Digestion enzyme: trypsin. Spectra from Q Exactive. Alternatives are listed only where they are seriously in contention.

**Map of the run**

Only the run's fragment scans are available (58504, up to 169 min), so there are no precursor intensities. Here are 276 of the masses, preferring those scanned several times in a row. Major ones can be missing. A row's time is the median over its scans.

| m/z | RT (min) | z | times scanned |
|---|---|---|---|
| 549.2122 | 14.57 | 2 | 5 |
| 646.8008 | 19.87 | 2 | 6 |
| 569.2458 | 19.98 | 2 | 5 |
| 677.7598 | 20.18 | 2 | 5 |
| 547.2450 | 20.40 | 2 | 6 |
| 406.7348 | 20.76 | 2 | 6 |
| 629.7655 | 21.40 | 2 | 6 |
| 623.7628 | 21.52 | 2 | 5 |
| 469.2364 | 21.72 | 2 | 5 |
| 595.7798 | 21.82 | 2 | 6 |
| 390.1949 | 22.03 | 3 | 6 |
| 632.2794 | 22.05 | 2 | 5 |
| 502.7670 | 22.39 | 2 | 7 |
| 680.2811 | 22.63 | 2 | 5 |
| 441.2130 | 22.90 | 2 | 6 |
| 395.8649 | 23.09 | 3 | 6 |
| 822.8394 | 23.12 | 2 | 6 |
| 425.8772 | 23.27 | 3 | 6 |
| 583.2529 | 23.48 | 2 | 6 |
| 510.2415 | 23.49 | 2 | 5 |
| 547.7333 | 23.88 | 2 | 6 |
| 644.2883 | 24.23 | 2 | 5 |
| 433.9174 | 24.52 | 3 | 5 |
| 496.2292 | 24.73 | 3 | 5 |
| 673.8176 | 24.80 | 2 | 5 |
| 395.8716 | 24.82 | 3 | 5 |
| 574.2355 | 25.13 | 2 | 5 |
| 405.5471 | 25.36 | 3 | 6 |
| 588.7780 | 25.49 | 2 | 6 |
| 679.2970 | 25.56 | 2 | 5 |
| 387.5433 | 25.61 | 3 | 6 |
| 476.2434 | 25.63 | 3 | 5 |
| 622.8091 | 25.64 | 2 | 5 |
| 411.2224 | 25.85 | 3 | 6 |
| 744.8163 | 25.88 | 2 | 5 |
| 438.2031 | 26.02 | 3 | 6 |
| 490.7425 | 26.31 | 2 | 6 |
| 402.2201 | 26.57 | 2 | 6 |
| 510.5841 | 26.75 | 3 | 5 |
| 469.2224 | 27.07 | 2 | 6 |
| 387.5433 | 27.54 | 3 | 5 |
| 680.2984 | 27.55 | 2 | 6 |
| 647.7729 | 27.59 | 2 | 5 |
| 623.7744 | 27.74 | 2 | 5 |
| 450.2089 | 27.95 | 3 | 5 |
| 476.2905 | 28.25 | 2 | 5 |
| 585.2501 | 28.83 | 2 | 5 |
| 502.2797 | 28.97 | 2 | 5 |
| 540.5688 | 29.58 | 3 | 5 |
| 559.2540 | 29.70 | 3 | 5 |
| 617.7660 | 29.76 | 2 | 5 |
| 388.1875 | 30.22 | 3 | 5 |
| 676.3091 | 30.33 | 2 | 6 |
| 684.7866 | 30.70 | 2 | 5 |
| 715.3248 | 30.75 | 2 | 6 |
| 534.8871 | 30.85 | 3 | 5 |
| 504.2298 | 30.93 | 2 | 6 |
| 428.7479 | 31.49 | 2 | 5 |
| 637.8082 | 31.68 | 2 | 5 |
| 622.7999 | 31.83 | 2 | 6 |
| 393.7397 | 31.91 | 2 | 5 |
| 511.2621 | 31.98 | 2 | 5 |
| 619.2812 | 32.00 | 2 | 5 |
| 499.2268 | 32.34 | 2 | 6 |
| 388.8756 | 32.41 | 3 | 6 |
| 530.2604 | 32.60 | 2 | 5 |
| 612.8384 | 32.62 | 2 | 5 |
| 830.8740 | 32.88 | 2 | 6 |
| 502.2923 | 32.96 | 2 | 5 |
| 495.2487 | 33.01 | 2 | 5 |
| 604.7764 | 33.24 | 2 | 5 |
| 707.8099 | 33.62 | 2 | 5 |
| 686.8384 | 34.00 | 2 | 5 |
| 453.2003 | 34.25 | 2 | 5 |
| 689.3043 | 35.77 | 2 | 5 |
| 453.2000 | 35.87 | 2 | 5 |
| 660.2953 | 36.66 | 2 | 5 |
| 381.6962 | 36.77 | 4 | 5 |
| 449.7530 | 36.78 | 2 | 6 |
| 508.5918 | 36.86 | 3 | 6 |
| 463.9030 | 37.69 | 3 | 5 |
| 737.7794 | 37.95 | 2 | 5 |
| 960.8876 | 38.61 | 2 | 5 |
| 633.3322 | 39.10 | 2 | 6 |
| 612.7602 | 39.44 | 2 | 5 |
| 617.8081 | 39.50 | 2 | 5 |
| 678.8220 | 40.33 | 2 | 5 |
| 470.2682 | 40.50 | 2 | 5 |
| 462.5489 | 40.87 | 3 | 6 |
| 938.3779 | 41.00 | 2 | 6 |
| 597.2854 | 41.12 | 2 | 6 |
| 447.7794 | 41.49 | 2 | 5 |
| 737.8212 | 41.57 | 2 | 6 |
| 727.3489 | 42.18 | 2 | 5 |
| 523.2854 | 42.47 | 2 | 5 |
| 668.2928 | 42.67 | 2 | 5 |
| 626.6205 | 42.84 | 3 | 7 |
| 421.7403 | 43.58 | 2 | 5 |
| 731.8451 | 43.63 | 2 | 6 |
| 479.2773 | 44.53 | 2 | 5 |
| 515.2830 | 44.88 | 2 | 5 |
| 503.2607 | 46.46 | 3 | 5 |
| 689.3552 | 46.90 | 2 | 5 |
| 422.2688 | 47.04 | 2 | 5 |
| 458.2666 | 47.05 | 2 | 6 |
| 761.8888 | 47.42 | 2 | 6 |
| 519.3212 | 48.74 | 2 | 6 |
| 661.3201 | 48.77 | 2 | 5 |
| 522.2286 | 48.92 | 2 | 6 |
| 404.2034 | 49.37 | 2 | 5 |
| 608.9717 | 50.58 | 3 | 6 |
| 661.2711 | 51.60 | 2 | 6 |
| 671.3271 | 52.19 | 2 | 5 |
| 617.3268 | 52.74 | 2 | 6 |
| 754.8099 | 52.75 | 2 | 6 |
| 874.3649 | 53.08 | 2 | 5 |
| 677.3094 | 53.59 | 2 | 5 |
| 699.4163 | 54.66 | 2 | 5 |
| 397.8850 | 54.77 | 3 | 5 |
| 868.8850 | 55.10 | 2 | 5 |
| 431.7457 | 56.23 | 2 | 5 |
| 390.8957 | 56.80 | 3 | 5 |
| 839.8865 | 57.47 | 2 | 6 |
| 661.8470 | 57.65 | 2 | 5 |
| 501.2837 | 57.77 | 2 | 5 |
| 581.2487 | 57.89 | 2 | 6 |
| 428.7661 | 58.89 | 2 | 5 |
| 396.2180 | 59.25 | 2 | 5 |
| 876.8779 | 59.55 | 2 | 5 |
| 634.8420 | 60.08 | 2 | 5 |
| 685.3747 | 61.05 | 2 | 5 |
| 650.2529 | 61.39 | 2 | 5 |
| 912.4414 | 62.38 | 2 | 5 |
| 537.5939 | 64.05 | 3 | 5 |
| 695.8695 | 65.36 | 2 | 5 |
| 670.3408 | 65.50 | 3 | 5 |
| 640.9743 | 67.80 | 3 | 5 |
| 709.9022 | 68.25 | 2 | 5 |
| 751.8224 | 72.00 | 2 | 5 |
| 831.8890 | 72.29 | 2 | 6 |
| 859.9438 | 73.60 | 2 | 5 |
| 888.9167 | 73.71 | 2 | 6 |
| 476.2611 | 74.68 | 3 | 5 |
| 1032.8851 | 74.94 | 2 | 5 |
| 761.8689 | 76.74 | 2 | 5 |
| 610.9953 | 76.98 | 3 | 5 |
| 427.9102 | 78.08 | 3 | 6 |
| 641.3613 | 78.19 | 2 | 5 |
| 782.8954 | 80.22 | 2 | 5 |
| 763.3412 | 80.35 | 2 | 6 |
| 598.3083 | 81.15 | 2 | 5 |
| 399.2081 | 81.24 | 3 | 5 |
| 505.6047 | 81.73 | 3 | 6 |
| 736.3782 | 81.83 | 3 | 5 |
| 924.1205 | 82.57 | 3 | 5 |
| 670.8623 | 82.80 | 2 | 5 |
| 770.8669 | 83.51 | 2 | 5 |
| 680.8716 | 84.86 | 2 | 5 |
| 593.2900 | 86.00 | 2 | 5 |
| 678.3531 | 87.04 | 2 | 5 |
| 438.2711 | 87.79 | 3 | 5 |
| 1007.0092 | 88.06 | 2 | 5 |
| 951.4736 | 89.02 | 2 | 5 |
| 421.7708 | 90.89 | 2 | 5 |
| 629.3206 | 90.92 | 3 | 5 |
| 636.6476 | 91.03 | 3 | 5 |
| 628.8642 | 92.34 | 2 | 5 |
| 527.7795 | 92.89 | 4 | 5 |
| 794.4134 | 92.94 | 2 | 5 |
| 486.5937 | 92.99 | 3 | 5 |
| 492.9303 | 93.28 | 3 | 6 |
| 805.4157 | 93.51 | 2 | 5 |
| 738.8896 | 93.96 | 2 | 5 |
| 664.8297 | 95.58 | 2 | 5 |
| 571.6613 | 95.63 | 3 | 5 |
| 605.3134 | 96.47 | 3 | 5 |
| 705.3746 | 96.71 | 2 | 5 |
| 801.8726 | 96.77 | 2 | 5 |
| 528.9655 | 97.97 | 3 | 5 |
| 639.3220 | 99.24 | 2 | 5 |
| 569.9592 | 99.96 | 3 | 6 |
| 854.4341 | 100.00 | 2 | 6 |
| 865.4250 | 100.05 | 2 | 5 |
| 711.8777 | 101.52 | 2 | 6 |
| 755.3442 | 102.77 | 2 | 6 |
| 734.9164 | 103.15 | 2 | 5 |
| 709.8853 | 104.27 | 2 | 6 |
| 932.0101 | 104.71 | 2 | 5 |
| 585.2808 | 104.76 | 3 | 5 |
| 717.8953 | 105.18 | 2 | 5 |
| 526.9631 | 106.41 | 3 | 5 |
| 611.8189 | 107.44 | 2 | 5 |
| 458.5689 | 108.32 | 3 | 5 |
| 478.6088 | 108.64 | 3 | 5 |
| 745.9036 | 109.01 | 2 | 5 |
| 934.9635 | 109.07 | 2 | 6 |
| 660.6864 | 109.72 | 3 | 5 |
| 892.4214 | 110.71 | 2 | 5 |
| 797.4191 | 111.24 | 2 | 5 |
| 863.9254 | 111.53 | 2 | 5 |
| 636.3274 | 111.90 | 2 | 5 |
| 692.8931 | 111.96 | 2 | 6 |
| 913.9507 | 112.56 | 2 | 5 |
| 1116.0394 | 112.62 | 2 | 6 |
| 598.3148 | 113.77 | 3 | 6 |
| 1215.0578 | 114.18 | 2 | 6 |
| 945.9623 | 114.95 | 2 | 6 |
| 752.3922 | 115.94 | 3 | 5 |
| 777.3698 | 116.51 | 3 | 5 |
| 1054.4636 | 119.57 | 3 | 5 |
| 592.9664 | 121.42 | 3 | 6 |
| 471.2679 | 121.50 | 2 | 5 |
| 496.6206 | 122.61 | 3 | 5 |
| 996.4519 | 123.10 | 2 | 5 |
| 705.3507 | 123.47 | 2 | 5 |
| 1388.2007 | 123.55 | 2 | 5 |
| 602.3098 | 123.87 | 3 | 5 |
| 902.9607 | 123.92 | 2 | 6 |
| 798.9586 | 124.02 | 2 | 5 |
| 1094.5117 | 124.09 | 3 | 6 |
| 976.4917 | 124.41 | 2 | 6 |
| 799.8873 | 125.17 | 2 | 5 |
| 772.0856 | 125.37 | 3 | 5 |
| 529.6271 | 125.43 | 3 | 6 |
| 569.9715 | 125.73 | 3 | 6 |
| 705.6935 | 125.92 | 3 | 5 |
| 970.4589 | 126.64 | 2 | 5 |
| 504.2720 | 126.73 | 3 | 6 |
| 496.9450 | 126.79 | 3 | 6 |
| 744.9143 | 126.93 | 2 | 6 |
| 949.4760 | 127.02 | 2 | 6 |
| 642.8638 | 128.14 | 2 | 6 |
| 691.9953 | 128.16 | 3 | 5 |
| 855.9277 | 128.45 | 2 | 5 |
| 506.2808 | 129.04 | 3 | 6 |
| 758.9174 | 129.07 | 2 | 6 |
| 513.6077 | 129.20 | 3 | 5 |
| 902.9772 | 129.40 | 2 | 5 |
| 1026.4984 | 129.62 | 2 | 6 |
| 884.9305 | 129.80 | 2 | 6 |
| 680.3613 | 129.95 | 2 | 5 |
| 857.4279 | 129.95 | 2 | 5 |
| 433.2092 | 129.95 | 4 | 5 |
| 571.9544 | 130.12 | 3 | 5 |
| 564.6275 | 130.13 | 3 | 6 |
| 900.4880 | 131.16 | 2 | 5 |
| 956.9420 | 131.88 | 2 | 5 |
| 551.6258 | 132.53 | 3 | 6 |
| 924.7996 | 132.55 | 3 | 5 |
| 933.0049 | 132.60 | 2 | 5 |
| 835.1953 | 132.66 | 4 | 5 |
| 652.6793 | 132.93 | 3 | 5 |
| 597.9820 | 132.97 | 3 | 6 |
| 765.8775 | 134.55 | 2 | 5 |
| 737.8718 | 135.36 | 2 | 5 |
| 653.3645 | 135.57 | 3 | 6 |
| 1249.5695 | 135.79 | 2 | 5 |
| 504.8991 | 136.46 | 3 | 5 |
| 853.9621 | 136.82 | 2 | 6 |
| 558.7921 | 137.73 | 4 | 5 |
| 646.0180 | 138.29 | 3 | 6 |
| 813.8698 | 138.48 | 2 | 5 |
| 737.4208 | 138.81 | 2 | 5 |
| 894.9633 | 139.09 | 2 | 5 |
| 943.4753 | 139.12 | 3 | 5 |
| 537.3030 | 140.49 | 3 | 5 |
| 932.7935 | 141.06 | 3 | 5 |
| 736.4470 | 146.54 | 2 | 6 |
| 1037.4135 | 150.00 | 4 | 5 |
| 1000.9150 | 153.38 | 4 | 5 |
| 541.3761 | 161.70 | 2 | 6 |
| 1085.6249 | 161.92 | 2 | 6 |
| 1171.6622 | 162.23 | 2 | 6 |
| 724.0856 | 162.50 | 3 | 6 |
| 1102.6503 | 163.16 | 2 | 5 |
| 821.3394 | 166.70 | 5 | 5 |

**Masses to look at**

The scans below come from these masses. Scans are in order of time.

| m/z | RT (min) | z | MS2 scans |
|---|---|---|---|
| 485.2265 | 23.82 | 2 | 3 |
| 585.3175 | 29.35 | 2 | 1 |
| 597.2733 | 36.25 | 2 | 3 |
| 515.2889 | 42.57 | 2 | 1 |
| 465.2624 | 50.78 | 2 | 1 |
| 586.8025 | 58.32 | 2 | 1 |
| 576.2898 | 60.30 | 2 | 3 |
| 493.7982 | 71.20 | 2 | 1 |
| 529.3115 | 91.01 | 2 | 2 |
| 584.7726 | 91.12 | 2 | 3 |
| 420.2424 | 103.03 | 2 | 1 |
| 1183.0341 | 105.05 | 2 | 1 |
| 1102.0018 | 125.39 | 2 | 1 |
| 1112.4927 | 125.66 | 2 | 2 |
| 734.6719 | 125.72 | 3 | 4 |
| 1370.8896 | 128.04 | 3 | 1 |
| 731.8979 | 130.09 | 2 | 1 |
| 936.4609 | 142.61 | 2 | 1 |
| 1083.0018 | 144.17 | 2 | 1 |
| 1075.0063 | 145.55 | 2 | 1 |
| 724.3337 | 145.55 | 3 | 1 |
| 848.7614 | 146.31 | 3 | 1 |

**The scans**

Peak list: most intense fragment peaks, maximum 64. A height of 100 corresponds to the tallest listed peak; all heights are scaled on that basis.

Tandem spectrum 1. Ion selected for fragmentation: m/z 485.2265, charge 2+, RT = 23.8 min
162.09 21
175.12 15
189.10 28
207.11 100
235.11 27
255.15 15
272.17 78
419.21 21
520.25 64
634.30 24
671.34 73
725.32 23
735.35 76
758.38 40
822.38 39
Match: FSTNTM(ox)PR - near certain
Ions assigned: 175.12 -> y1, 207.11 -> a2, 235.11 -> b2, 255.15 -> y2-17, 272.17 -> y2, 419.21 -> y3, 520.25 -> y4, 634.30 -> y5, 671.34 -> y6-64, 735.35 -> y6, 758.38 -> y7-64, 822.38 -> y7

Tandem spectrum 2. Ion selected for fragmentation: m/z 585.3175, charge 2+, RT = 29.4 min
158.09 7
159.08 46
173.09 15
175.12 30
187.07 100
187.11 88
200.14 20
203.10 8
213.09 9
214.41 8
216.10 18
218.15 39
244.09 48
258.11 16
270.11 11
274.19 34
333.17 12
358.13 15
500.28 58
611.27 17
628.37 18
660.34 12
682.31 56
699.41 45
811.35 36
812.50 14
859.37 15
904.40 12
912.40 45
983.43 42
Match: NENLAKPEVR - near certain
Ions assigned: 158.09 -> y1-17, 175.12 -> y1, 216.10 -> a2, 244.09 -> b2, 274.19 -> y2, 358.13 -> b3, 500.28 -> y4, 628.37 -> y5, 699.41 -> y6, 812.50 -> y7

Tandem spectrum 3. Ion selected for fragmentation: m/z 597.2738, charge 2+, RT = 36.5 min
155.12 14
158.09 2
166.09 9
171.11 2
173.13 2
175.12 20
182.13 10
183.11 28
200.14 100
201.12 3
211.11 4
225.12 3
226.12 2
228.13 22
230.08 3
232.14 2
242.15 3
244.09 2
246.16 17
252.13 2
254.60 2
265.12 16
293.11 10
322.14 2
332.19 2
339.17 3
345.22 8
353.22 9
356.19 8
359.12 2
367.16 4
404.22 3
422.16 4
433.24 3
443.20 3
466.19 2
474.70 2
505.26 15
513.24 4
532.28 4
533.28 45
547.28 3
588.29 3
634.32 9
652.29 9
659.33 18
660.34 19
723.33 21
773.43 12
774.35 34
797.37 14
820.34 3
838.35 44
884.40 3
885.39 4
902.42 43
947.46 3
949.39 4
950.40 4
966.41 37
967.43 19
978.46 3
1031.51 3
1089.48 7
Match: NLQDAM(ox)QVCR - near certain
Ions assigned: 158.09 -> y1-17, 175.12 -> y1, 200.14 -> a2, 211.11 -> b2-17, 228.13 -> b2, 242.15 -> internal LQ, 244.09 -> internal QD, 339.17 -> b3-17, 356.19 -> b3, 474.70 -> y8-18^2, 505.26 -> y4, 588.29 -> y5-64, 652.29 -> y5, 659.33 -> y6-64, 723.33 -> y6, 774.35 -> y7-64, 820.34 -> y7-18, 838.35 -> y7, 902.42 -> y8-64, 949.39 -> y8-17, 966.41 -> y8

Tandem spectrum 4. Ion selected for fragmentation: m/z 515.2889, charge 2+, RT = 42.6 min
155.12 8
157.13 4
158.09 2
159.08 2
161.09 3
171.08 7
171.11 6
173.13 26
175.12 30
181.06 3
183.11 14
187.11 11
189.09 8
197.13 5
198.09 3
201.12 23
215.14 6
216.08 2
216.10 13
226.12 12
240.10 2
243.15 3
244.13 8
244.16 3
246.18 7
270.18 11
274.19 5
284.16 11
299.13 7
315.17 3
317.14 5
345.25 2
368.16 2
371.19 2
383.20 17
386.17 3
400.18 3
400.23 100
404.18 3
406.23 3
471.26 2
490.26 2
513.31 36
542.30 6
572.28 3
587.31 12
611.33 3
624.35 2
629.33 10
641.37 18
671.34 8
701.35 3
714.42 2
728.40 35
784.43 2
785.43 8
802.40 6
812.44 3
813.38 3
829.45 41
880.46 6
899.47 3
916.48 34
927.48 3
Match: LSTSQIPQR - near certain
Ions assigned: 158.09 -> y1-17, 161.09 -> internal ST-28, 171.08 -> internal ST-18, 173.13 -> a2, 175.12 -> y1, 183.11 -> b2-18, 189.09 -> internal ST, 198.09 -> internal SQ-18, 201.12 -> b2, 216.10 -> internal SQ, 226.12 -> internal PQ, 284.16 -> b3-18, 299.13 -> internal TSQ-18, 317.14 -> internal TSQ, 371.19 -> b4-18, 383.20 -> y3-17, 400.23 -> y3, 404.18 -> internal STSQ, 406.23 -> y7-18^2, 513.31 -> y4, 624.35 -> y5-17, 641.37 -> y5, 728.40 -> y6, 829.45 -> y7, 916.48 -> y8

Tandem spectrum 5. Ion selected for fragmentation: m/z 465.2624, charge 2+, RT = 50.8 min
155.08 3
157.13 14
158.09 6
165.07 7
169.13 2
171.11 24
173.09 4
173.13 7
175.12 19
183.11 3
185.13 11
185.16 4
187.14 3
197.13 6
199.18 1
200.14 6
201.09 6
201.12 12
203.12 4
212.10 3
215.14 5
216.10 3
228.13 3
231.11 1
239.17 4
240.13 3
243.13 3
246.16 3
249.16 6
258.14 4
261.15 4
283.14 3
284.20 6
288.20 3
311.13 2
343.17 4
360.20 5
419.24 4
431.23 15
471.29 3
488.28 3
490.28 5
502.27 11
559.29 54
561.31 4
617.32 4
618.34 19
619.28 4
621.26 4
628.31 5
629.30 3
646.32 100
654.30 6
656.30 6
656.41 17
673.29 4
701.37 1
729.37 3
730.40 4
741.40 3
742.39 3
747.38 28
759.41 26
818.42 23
Match: GLLSGAANAR - near certain
Ions assigned: 158.09 -> y1-17, 171.11 -> b2, 173.13 -> internal LS-28, 175.12 -> y1, 183.11 -> internal LS-18, 201.12 -> internal LS, 216.10 -> internal SGA, 240.13 -> internal LSG-18, 246.16 -> y2, 258.14 -> internal LSG, 284.20 -> b3, 343.17 -> y3-17, 360.20 -> y3, 431.23 -> y4, 502.27 -> y5, 559.29 -> y6, 628.31 -> y7-18, 629.30 -> y7-17, 646.32 -> y7, 741.40 -> y8-18, 759.41 -> y8

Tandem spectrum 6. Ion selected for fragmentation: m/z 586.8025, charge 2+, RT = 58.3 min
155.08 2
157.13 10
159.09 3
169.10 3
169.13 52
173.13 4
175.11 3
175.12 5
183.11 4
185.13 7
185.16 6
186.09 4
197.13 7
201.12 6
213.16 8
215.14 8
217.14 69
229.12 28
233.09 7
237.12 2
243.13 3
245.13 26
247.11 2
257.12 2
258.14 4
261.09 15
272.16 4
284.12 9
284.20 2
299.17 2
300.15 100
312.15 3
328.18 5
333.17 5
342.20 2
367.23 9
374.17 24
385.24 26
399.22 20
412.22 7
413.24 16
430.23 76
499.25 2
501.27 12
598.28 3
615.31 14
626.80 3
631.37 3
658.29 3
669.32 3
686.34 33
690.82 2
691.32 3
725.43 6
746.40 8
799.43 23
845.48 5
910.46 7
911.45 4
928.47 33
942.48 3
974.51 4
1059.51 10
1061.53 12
Match: IMELANAPGEK - near certain
Ions assigned: 155.08 -> internal PG, 157.13 -> internal LA-28, 169.10 -> internal AP, 185.13 -> internal LA, 186.09 -> internal AN, 215.14 -> internal EL-28, 217.14 -> a2, 233.09 -> internal ME-28, 243.13 -> internal EL, 245.13 -> b2, 257.12 -> internal ANA, 258.14 -> y2-18, 261.09 -> internal ME, 284.12 -> internal PGE, 299.17 -> internal LAN, 333.17 -> y3, 374.17 -> b3, 412.22 -> y4-18, 430.23 -> y4, 501.27 -> y5, 598.28 -> y6-17, 615.31 -> y6, 669.32 -> y7-17, 686.34 -> y7, 799.43 -> y8, 910.46 -> y9-18, 911.45 -> y9-17, 928.47 -> y9, 1059.51 -> y10

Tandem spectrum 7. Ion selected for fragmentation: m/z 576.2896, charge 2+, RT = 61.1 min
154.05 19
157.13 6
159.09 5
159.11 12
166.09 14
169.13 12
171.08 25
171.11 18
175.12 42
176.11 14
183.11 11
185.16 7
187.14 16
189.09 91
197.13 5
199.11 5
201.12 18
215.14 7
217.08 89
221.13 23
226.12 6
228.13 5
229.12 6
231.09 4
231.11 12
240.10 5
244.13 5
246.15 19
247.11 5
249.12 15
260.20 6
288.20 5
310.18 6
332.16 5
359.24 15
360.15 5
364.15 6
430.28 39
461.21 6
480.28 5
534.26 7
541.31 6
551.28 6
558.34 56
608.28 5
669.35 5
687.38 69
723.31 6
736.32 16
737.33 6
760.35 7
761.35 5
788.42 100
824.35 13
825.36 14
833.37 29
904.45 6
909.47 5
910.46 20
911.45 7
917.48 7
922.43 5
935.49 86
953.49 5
Match: SEFTEQALAR - near certain
Ions assigned: 175.12 -> y1, 189.09 -> a2, 217.08 -> b2, 221.13 -> internal FT-28, 231.11 -> internal FT-18, 246.15 -> y2, 249.12 -> internal FT, 359.24 -> y3, 364.15 -> b3, 430.28 -> y4, 541.31 -> y5-17, 558.34 -> y5, 687.38 -> y6, 788.42 -> y7, 917.48 -> y8-18, 935.49 -> y8

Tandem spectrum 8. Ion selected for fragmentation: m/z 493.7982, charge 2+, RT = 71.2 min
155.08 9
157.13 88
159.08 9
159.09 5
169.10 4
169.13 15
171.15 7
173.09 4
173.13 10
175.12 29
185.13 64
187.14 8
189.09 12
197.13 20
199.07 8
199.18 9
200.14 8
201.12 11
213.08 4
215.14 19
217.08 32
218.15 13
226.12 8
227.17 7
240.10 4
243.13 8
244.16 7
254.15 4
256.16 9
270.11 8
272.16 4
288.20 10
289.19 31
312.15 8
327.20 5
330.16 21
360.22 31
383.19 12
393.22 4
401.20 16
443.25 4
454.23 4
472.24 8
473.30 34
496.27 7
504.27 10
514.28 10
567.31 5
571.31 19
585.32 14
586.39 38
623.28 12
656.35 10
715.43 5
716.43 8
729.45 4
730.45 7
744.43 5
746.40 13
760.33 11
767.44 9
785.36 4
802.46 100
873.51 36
Match: LASEILAAAK - near certain
Ions assigned: 157.13 -> a2, 159.08 -> internal AS, 185.13 -> b2, 189.09 -> internal SE-28, 199.07 -> internal SE-18, 199.18 -> internal IL-28, 200.14 -> y2-18, 201.12 -> y2-17, 215.14 -> internal EI-28, 217.08 -> internal SE, 218.15 -> y2, 227.17 -> internal IL, 243.13 -> internal EI, 244.16 -> a3, 254.15 -> b3-18, 256.16 -> internal LAA, 272.16 -> b3, 289.19 -> y3, 312.15 -> internal SEI-18, 327.20 -> internal LAAA, 330.16 -> internal SEI, 360.22 -> y4, 383.19 -> b4-18, 393.22 -> y8-17^2, 401.20 -> b4, 443.25 -> internal SEIL, 473.30 -> y5, 496.27 -> b5-18, 514.28 -> b5, 586.39 -> y6, 715.43 -> y7, 802.46 -> y8, 873.51 -> y9

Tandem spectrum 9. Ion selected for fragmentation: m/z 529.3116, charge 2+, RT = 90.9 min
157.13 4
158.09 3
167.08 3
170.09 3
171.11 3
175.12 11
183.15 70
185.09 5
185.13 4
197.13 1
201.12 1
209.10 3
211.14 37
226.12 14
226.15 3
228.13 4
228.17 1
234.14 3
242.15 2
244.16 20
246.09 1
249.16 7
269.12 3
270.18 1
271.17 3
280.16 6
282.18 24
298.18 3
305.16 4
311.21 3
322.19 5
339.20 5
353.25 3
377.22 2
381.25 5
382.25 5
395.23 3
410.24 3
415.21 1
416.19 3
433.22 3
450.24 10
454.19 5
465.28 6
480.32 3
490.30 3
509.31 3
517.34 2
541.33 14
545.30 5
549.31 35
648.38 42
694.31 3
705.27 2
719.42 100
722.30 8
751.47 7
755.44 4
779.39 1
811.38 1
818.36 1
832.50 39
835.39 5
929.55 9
Match: GAPLAVVQFR - near certain
Ions assigned: 157.13 -> internal LA-28, 158.09 -> y1-17, 171.11 -> internal AV, 175.12 -> y1, 183.15 -> internal PL-28, 185.13 -> internal LA, 211.14 -> internal PL, 226.12 -> b3, 228.13 -> internal VQ, 270.18 -> internal AVV, 282.18 -> internal APL, 305.16 -> y2-17, 311.21 -> a4, 322.19 -> y2, 339.20 -> b4, 381.25 -> internal PLAV, 382.25 -> a5, 410.24 -> b5, 433.22 -> y3-17, 450.24 -> y3, 465.28 -> y8^2, 480.32 -> internal PLAVV, 509.31 -> b6, 549.31 -> y4, 648.38 -> y5, 719.42 -> y6, 832.50 -> y7, 929.55 -> y8

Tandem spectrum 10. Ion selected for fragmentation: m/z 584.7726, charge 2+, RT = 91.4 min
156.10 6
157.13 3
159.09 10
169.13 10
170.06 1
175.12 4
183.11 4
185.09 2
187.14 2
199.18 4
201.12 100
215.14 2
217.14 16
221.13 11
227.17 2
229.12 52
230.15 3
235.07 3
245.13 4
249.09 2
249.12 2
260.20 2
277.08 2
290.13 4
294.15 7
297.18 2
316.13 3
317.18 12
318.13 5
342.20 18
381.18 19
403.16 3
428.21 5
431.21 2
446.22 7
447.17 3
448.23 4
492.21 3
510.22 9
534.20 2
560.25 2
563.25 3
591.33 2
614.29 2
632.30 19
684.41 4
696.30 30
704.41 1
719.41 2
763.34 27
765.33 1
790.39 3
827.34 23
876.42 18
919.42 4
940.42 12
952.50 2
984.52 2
Match: TFENLDSWR with an M+1 precursor - likely
Ions assigned: 159.09 -> W immonium, 175.12 -> y1, 221.13 -> a2, 249.12 -> b2, 431.21 -> y3-17, 448.23 -> y3, 492.21 -> b4, 563.25 -> y4, 790.39 -> y6, 919.42 -> y7

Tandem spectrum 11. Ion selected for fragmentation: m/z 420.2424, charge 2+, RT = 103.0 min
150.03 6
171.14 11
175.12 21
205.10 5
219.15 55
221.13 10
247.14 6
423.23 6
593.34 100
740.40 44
Match: VFGITFR - very likely
Ions assigned: 175.12 -> y1, 205.10 -> internal FG, 219.15 -> a2, 247.14 -> b2, 423.23 -> y3, 593.34 -> y5, 740.40 -> y6

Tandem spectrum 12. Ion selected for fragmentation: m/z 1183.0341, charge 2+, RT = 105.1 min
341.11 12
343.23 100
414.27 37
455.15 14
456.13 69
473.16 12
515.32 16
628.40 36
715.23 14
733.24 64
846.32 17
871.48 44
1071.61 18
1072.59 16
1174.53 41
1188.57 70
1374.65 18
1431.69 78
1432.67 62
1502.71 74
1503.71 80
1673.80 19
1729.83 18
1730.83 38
Match: QGDGDYGGIAGWSDDGADITAPVK - very likely
Ions assigned: 341.11 -> b4-17, 343.23 -> y3, 414.27 -> y4, 455.15 -> b5-18, 456.13 -> b5-17, 473.16 -> b5, 515.32 -> y5, 628.40 -> y6, 733.24 -> b8-17, 846.32 -> b9-17, 871.48 -> y9, 1174.53 -> prec-17^2, 1188.57 -> y12, 1374.65 -> y13, 1431.69 -> y14, 1502.71 -> y15, 1503.71 -> y15+i, 1729.83 -> y18

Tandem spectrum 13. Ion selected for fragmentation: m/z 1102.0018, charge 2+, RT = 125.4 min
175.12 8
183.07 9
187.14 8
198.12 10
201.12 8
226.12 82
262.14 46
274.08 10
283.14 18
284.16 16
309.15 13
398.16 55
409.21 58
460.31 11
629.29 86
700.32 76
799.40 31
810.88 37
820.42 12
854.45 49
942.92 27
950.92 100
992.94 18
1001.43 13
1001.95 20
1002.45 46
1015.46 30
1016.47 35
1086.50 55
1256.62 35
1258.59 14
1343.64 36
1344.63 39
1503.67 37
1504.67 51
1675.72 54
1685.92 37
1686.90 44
Match: LSTPQGDC(cam)SGLASEVAGYFDK with an M+1 precursor - very likely
Ions assigned: 198.12 -> internal PQ-28, 201.12 -> b2, 226.12 -> internal PQ, 262.14 -> y2, 283.14 -> internal PQG, 284.16 -> b3-18, 398.16 -> internal PQGD, 409.21 -> y3, 629.29 -> y5, 700.32 -> y6, 799.40 -> y7, 950.92 -> y18^2, 992.94 -> y19-17^2, 1001.43 -> y19^2, 1015.46 -> y9, 1016.47 -> y9+i, 1086.50 -> y10, 1256.62 -> y12, 1343.64 -> y13, 1503.67 -> y14, 1504.67 -> y14+i, 1675.72 -> y16

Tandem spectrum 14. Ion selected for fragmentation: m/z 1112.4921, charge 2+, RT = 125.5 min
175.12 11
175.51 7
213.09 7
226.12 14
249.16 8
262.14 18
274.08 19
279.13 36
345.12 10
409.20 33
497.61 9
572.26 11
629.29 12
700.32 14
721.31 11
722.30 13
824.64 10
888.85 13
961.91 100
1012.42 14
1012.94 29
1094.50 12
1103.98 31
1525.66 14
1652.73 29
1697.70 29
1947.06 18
Match: LSTPQGDC(cam)SGLASEVAGYFDK and a sodium ion in place of a proton (+21.982 Da), position not fixed by the fragments - toss-up
Ions assigned: 226.12 -> internal PQ, 262.14 -> y2, 409.20 -> y3, 572.26 -> y4, 629.29 -> y5, 700.32 -> y6, 961.91 -> y18^2, 1012.42 -> y19^2, 1103.98 -> prec-17^2, 1525.66 -> y14, 1652.73 -> b17, 1697.70 -> y16

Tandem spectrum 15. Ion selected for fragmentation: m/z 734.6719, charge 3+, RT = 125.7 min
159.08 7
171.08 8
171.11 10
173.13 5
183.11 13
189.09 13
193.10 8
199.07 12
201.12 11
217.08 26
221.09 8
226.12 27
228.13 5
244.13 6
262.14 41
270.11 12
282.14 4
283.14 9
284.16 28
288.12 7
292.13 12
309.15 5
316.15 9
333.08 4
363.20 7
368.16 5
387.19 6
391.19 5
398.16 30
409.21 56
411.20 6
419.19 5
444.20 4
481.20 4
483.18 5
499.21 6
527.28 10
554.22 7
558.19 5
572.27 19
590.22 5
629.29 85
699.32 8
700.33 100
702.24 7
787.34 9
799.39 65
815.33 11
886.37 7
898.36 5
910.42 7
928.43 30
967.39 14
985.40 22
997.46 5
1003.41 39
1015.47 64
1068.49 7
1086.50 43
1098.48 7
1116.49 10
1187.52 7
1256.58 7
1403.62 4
Match: LSTPQGDC(cam)SGLASEVAGYFDK - near certain
Ions assigned: 159.08 -> internal AS, 171.08 -> internal ST-18, 171.11 -> internal GL, 173.13 -> a2, 183.11 -> b2-18, 189.09 -> internal ST, 193.10 -> internal GY-28, 199.07 -> internal SE-18, 201.12 -> b2, 217.08 -> internal SE, 221.09 -> internal GY, 226.12 -> internal PQ, 228.13 -> internal VAG, 244.13 -> y2-18, 262.14 -> y2, 270.11 -> internal ASE-18, 283.14 -> internal PQG, 284.16 -> b3-18, 288.12 -> internal ASE, 292.13 -> internal AGY, 316.15 -> internal SEV, 333.08 -> internal GDC(cam), 368.16 -> internal GYF, 387.19 -> internal ASEV, 391.19 -> y3-18, 398.16 -> internal PQGD, 409.21 -> y3, 483.18 -> internal GYFD, 527.28 -> b5, 572.27 -> y4, 629.29 -> y5, 699.32 -> b7, 700.33 -> y6, 799.39 -> y7, 910.42 -> y8-18, 928.43 -> y8, 985.40 -> b10-18, 997.46 -> y9-18, 1003.41 -> b10, 1015.47 -> y9, 1068.49 -> y10-18, 1086.50 -> y10, 1098.48 -> b11-18, 1116.49 -> b11, 1187.52 -> b12

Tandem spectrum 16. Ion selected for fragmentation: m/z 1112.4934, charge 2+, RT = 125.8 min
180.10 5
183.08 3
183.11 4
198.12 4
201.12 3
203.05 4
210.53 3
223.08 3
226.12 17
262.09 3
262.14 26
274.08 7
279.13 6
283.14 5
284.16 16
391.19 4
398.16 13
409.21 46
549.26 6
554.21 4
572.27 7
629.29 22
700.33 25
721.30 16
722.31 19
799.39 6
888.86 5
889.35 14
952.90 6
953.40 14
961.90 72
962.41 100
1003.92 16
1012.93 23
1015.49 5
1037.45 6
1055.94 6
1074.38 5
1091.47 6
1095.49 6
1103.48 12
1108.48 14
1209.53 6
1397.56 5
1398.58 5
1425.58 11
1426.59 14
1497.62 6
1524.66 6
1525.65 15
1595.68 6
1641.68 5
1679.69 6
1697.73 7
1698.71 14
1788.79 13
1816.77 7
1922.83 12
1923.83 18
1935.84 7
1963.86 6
Compared with scan 15, the neutral mass is about 21.98 Da heavier. Shared peaks include that scan's b2, y2, y3, y4, y5, y6 and y7. Shifted by that mass: that scan's y9 to 1037.45, y10 to 1108.48.
Match: LSTPQGDC(cam)SGLASEVAGYFDK, carrying a sodium ion in place of a proton (+21.982 Da) at an undetermined site - very likely
Ions assigned: 183.11 -> b2-18, 198.12 -> internal PQ-28, 201.12 -> b2, 226.12 -> internal PQ, 262.14 -> y2, 283.14 -> internal PQG, 284.16 -> b3-18, 391.19 -> y3-18, 398.16 -> internal PQGD, 409.21 -> y3, 572.27 -> y4, 629.29 -> y5, 700.33 -> y6, 799.39 -> y7, 952.90 -> y18-18^2, 953.40 -> y18-17^2, 961.90 -> y18^2, 962.41 -> y18^2+i, 1003.92 -> y19-17^2, 1037.45 -> y9, 1055.94 -> y20^2, 1091.47 -> y10-17, 1103.48 -> prec-18^2, 1108.48 -> y10, 1425.58 -> b14, 1426.59 -> b14+i, 1524.66 -> b15, 1525.65 -> y14, 1595.68 -> b16, 1679.69 -> y16-18, 1697.73 -> y16, 1922.83 -> y18, 1923.83 -> y18+i

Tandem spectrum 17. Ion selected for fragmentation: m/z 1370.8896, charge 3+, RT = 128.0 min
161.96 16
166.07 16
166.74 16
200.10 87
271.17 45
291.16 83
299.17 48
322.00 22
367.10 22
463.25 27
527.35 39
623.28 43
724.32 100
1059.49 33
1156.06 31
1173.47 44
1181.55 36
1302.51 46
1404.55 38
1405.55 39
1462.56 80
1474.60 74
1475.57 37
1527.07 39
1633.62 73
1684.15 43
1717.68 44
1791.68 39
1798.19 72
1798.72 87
Match: none found

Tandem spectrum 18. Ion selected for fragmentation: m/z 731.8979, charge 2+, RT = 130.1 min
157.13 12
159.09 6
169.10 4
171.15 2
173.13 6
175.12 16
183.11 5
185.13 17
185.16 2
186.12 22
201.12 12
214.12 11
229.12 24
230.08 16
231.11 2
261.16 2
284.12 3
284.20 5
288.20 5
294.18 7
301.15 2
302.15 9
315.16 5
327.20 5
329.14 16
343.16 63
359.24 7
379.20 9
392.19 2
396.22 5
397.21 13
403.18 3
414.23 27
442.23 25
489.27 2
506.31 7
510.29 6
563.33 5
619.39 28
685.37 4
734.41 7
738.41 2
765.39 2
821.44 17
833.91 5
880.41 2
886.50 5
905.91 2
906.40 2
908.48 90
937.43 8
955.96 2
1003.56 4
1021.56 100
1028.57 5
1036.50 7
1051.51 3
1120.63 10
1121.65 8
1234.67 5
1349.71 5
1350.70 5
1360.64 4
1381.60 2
Match: LDNVIFRLGM(ox)APT - very likely
Ions assigned: 201.12 -> a2, 229.12 -> b2, 315.16 -> a3, 343.16 -> b3, 442.23 -> b4, 685.37 -> b6-17, 908.48 -> y8, 1003.56 -> y9-18, 1021.56 -> y9, 1028.57 -> b9, 1120.63 -> y10, 1234.67 -> y11, 1349.71 -> y12

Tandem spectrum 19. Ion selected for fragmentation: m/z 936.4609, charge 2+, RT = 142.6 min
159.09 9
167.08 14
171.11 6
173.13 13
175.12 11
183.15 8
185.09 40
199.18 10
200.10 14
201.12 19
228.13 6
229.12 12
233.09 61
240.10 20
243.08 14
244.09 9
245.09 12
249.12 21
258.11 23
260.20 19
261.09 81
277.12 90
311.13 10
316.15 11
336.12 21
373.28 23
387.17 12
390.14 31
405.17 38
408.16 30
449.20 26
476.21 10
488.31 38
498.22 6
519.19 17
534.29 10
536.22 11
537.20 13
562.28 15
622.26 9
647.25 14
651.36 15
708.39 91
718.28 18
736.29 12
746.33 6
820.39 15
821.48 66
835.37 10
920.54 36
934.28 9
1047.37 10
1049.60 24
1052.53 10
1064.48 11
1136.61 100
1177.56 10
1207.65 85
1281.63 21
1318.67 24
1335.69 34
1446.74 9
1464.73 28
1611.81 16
Match: no confident match

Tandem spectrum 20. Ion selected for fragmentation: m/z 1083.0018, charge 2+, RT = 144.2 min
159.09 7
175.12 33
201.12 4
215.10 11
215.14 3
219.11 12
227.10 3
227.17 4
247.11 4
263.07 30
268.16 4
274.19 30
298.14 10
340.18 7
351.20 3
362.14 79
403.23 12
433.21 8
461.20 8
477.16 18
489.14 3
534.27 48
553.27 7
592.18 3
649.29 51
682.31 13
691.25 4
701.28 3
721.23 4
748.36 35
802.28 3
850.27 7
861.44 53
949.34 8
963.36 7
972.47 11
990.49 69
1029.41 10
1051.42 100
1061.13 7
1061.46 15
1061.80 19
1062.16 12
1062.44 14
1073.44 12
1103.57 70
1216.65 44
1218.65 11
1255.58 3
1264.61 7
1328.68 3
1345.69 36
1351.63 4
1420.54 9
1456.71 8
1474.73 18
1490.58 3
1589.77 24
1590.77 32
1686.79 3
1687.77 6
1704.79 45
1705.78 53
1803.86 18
Match: VDM(ox)VDDEELLELVDMEVR - near certain
Ions assigned: 175.12 -> y1, 215.10 -> b2, 219.11 -> internal M(ox)V-28, 227.17 -> internal LL, 247.11 -> internal M(ox)V, 263.07 -> internal DM(ox), 274.19 -> y2, 298.14 -> b3-64, 362.14 -> b3, 403.23 -> y3, 433.21 -> a4, 461.20 -> b4, 477.16 -> internal DM(ox)VD, 489.14 -> internal DDEE, 534.27 -> y4, 649.29 -> y5, 691.25 -> b6, 748.36 -> y6, 861.44 -> y7, 949.34 -> b8, 990.49 -> y8, 1103.57 -> y9, 1216.65 -> y10, 1328.68 -> y11-17, 1345.69 -> y11, 1456.71 -> y12-18, 1474.73 -> y12, 1589.77 -> y13, 1590.77 -> y13+i, 1686.79 -> y14-18, 1687.77 -> y14-17, 1704.79 -> y14, 1803.86 -> y15

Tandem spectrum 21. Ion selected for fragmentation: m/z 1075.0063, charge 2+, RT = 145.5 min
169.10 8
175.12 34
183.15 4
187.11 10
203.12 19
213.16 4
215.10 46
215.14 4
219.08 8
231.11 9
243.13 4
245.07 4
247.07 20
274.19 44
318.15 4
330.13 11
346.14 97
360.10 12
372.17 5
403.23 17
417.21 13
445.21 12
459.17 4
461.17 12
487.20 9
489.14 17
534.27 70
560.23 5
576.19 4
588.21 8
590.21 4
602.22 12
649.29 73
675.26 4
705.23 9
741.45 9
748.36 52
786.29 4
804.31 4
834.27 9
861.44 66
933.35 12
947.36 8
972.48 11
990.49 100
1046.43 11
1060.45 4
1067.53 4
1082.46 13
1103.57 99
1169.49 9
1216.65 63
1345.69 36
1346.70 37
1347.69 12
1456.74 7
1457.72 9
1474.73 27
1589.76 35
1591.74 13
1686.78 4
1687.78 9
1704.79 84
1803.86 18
Against scan 20, this peptide measures about 15.99 Da lighter. The peaks in common include that scan's y8, y9, y10, y11, y12, y13, y14 and y15. Shifted by that mass: scan 20's b3 to 346.14, b4 to 445.21, b6 to 675.26, b8 to 933.35.
Match: VDMVDDEELLELVDMEVR - near certain
Ions assigned: 175.12 -> y1, 187.11 -> a2, 203.12 -> internal MV-28, 213.16 -> internal LV, 215.10 -> b2, 215.14 -> internal EL-28, 219.08 -> internal DM-28, 231.11 -> internal MV, 243.13 -> internal EL, 245.07 -> internal DE, 247.07 -> internal DM, 274.19 -> y2, 318.15 -> a3, 330.13 -> internal VDD, 346.14 -> b3, 360.10 -> internal DDE, 372.17 -> internal EEL, 403.23 -> y3, 417.21 -> a4, 445.21 -> b4, 459.17 -> internal VDDE, 461.17 -> internal DMVD, 487.20 -> internal DEEL, 489.14 -> internal DDEE, 534.27 -> y4, 560.23 -> b5, 649.29 -> y5, 675.26 -> b6, 748.36 -> y6, 786.29 -> b7-18, 804.31 -> b7, 861.44 -> y7, 933.35 -> b8, 972.48 -> y8-18, 990.49 -> y8, 1046.43 -> b9, 1103.57 -> y9, 1216.65 -> y10, 1345.69 -> y11, 1457.72 -> y12-17, 1474.73 -> y12, 1589.76 -> y13, 1686.78 -> y14-18, 1704.79 -> y14, 1803.86 -> y15

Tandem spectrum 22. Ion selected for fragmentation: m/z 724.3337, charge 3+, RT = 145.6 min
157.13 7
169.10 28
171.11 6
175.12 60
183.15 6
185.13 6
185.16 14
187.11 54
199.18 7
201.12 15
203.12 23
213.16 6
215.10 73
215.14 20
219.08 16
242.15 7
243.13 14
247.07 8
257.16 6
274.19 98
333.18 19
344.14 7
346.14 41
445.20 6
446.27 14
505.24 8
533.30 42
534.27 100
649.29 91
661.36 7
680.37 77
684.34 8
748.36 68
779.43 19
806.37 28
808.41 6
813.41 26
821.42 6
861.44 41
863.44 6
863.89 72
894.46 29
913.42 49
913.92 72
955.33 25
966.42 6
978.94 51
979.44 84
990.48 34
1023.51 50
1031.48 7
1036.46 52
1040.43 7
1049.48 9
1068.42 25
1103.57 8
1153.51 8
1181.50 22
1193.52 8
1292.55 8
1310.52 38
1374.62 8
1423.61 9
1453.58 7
Compared with scan 21, the neutral mass is about 21.98 Da heavier. Shared peaks include that scan's y1, y2, y4, y5, y6, y7, y8 and y9. Moved by the same mass: that scan's b8 to 955.33, b9 to 1068.42.
Match: VDMVDDEELLELVDMEVR + a sodium ion in place of a proton (+21.982 Da) (site open) - very likely
Ions assigned: 175.12 -> y1, 185.16 -> internal LV-28, 187.11 -> a2, 213.16 -> internal LV, 215.10 -> b2, 215.14 -> internal LE-28, 219.08 -> internal DM-28, 243.13 -> internal LE, 247.07 -> internal DM, 257.16 -> y2-17, 274.19 -> y2, 346.14 -> b3, 445.20 -> b4, 534.27 -> y4, 649.29 -> y5, 684.34 -> y11^2, 748.36 -> y6, 806.37 -> y13^2, 861.44 -> y7, 863.89 -> y14^2, 913.42 -> y15^2, 913.92 -> y15^2+i, 955.33 -> b8, 978.94 -> y16^2, 979.44 -> y16^2+i, 990.48 -> y8, 1036.46 -> y17^2, 1068.42 -> b9, 1103.57 -> y9, 1181.50 -> b10, 1310.52 -> b11, 1423.61 -> b12

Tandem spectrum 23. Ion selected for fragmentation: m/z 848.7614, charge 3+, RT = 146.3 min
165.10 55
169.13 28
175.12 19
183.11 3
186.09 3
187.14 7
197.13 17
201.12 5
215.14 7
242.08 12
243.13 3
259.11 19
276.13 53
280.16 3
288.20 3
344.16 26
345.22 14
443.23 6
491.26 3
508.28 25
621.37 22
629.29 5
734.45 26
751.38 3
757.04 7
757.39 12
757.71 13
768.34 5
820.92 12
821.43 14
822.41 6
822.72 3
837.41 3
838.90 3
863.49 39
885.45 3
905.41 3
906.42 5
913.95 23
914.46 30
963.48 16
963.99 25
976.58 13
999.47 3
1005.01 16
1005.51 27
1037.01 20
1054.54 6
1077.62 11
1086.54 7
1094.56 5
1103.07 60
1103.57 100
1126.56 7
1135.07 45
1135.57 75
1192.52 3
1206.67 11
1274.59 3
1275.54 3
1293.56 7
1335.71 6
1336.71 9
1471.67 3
Match: FQPVM(ox)VGEPSVEETIEILYGLR + a sodium ion in place of a proton (+21.982 Da) (site open) - very likely
Ions assigned: 175.12 -> y1, 259.11 -> b2-17, 276.13 -> b2, 288.20 -> y2, 344.16 -> internal PVM(ox), 345.22 -> y3, 443.23 -> internal PVM(ox)V, 491.26 -> y4-17, 508.28 -> y4, 621.37 -> y5, 734.45 -> y6, 757.04 -> y20^3, 863.49 -> y7, 885.45 -> y15^2, 913.95 -> y16^2, 914.46 -> y16^2+i, 963.48 -> y17^2, 963.99 -> y17^2+i, 976.58 -> y8, 1005.01 -> y18-64^2, 1005.51 -> y18-64^2+i, 1037.01 -> y18^2, 1054.54 -> y19-64^2, 1077.62 -> y9, 1086.54 -> y19^2, 1103.07 -> y20-64^2, 1103.57 -> y20-64^2+i, 1126.56 -> y20-17^2, 1135.07 -> y20^2, 1135.57 -> y20^2+i, 1192.52 -> b11-17, 1206.67 -> y10, 1335.71 -> y11, 1336.71 -> y11+i

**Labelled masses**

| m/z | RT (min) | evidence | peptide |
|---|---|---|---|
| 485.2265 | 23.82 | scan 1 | FSTNTM(ox)PR |
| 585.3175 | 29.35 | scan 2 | NENLAKPEVR |
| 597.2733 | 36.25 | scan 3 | NLQDAM(ox)QVCR |
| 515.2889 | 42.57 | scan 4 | LSTSQIPQR |
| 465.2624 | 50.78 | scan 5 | GLLSGAANAR |
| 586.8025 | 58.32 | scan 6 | IMELANAPGEK |
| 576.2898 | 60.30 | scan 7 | SEFTEQALAR |
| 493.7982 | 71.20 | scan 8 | LASEILAAAK |
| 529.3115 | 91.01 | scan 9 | GAPLAVVQFR |
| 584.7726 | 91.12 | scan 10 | TFENLDSWR with an M+1 precursor (uncertain) |
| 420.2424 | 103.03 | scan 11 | VFGITFR |
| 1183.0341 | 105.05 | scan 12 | QGDGDYGGIAGWSDDGADITAPVK |
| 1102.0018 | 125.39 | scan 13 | LSTPQGDC(cam)SGLASEVAGYFDK with an M+1 precursor |
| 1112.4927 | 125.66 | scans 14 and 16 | LSTPQGDC(cam)SGLASEVAGYFDK with a sodium ion in place of a proton (+21.982 Da) (unlocalised) |
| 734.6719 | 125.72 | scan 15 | LSTPQGDC(cam)SGLASEVAGYFDK |
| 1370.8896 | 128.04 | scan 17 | unassigned |
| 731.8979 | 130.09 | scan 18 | LDNVIFRLGM(ox)APT |
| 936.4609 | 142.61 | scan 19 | unassigned |
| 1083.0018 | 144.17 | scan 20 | VDM(ox)VDDEELLELVDMEVR |
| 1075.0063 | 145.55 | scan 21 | VDMVDDEELLELVDMEVR |
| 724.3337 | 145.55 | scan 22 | VDMVDDEELLELVDMEVR with a sodium ion in place of a proton (+21.982 Da); the site is not settled |
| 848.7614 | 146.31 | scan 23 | FQPVM(ox)VGEPSVEETIEILYGLR and a sodium ion in place of a proton (+21.982 Da), position not fixed by the fragments |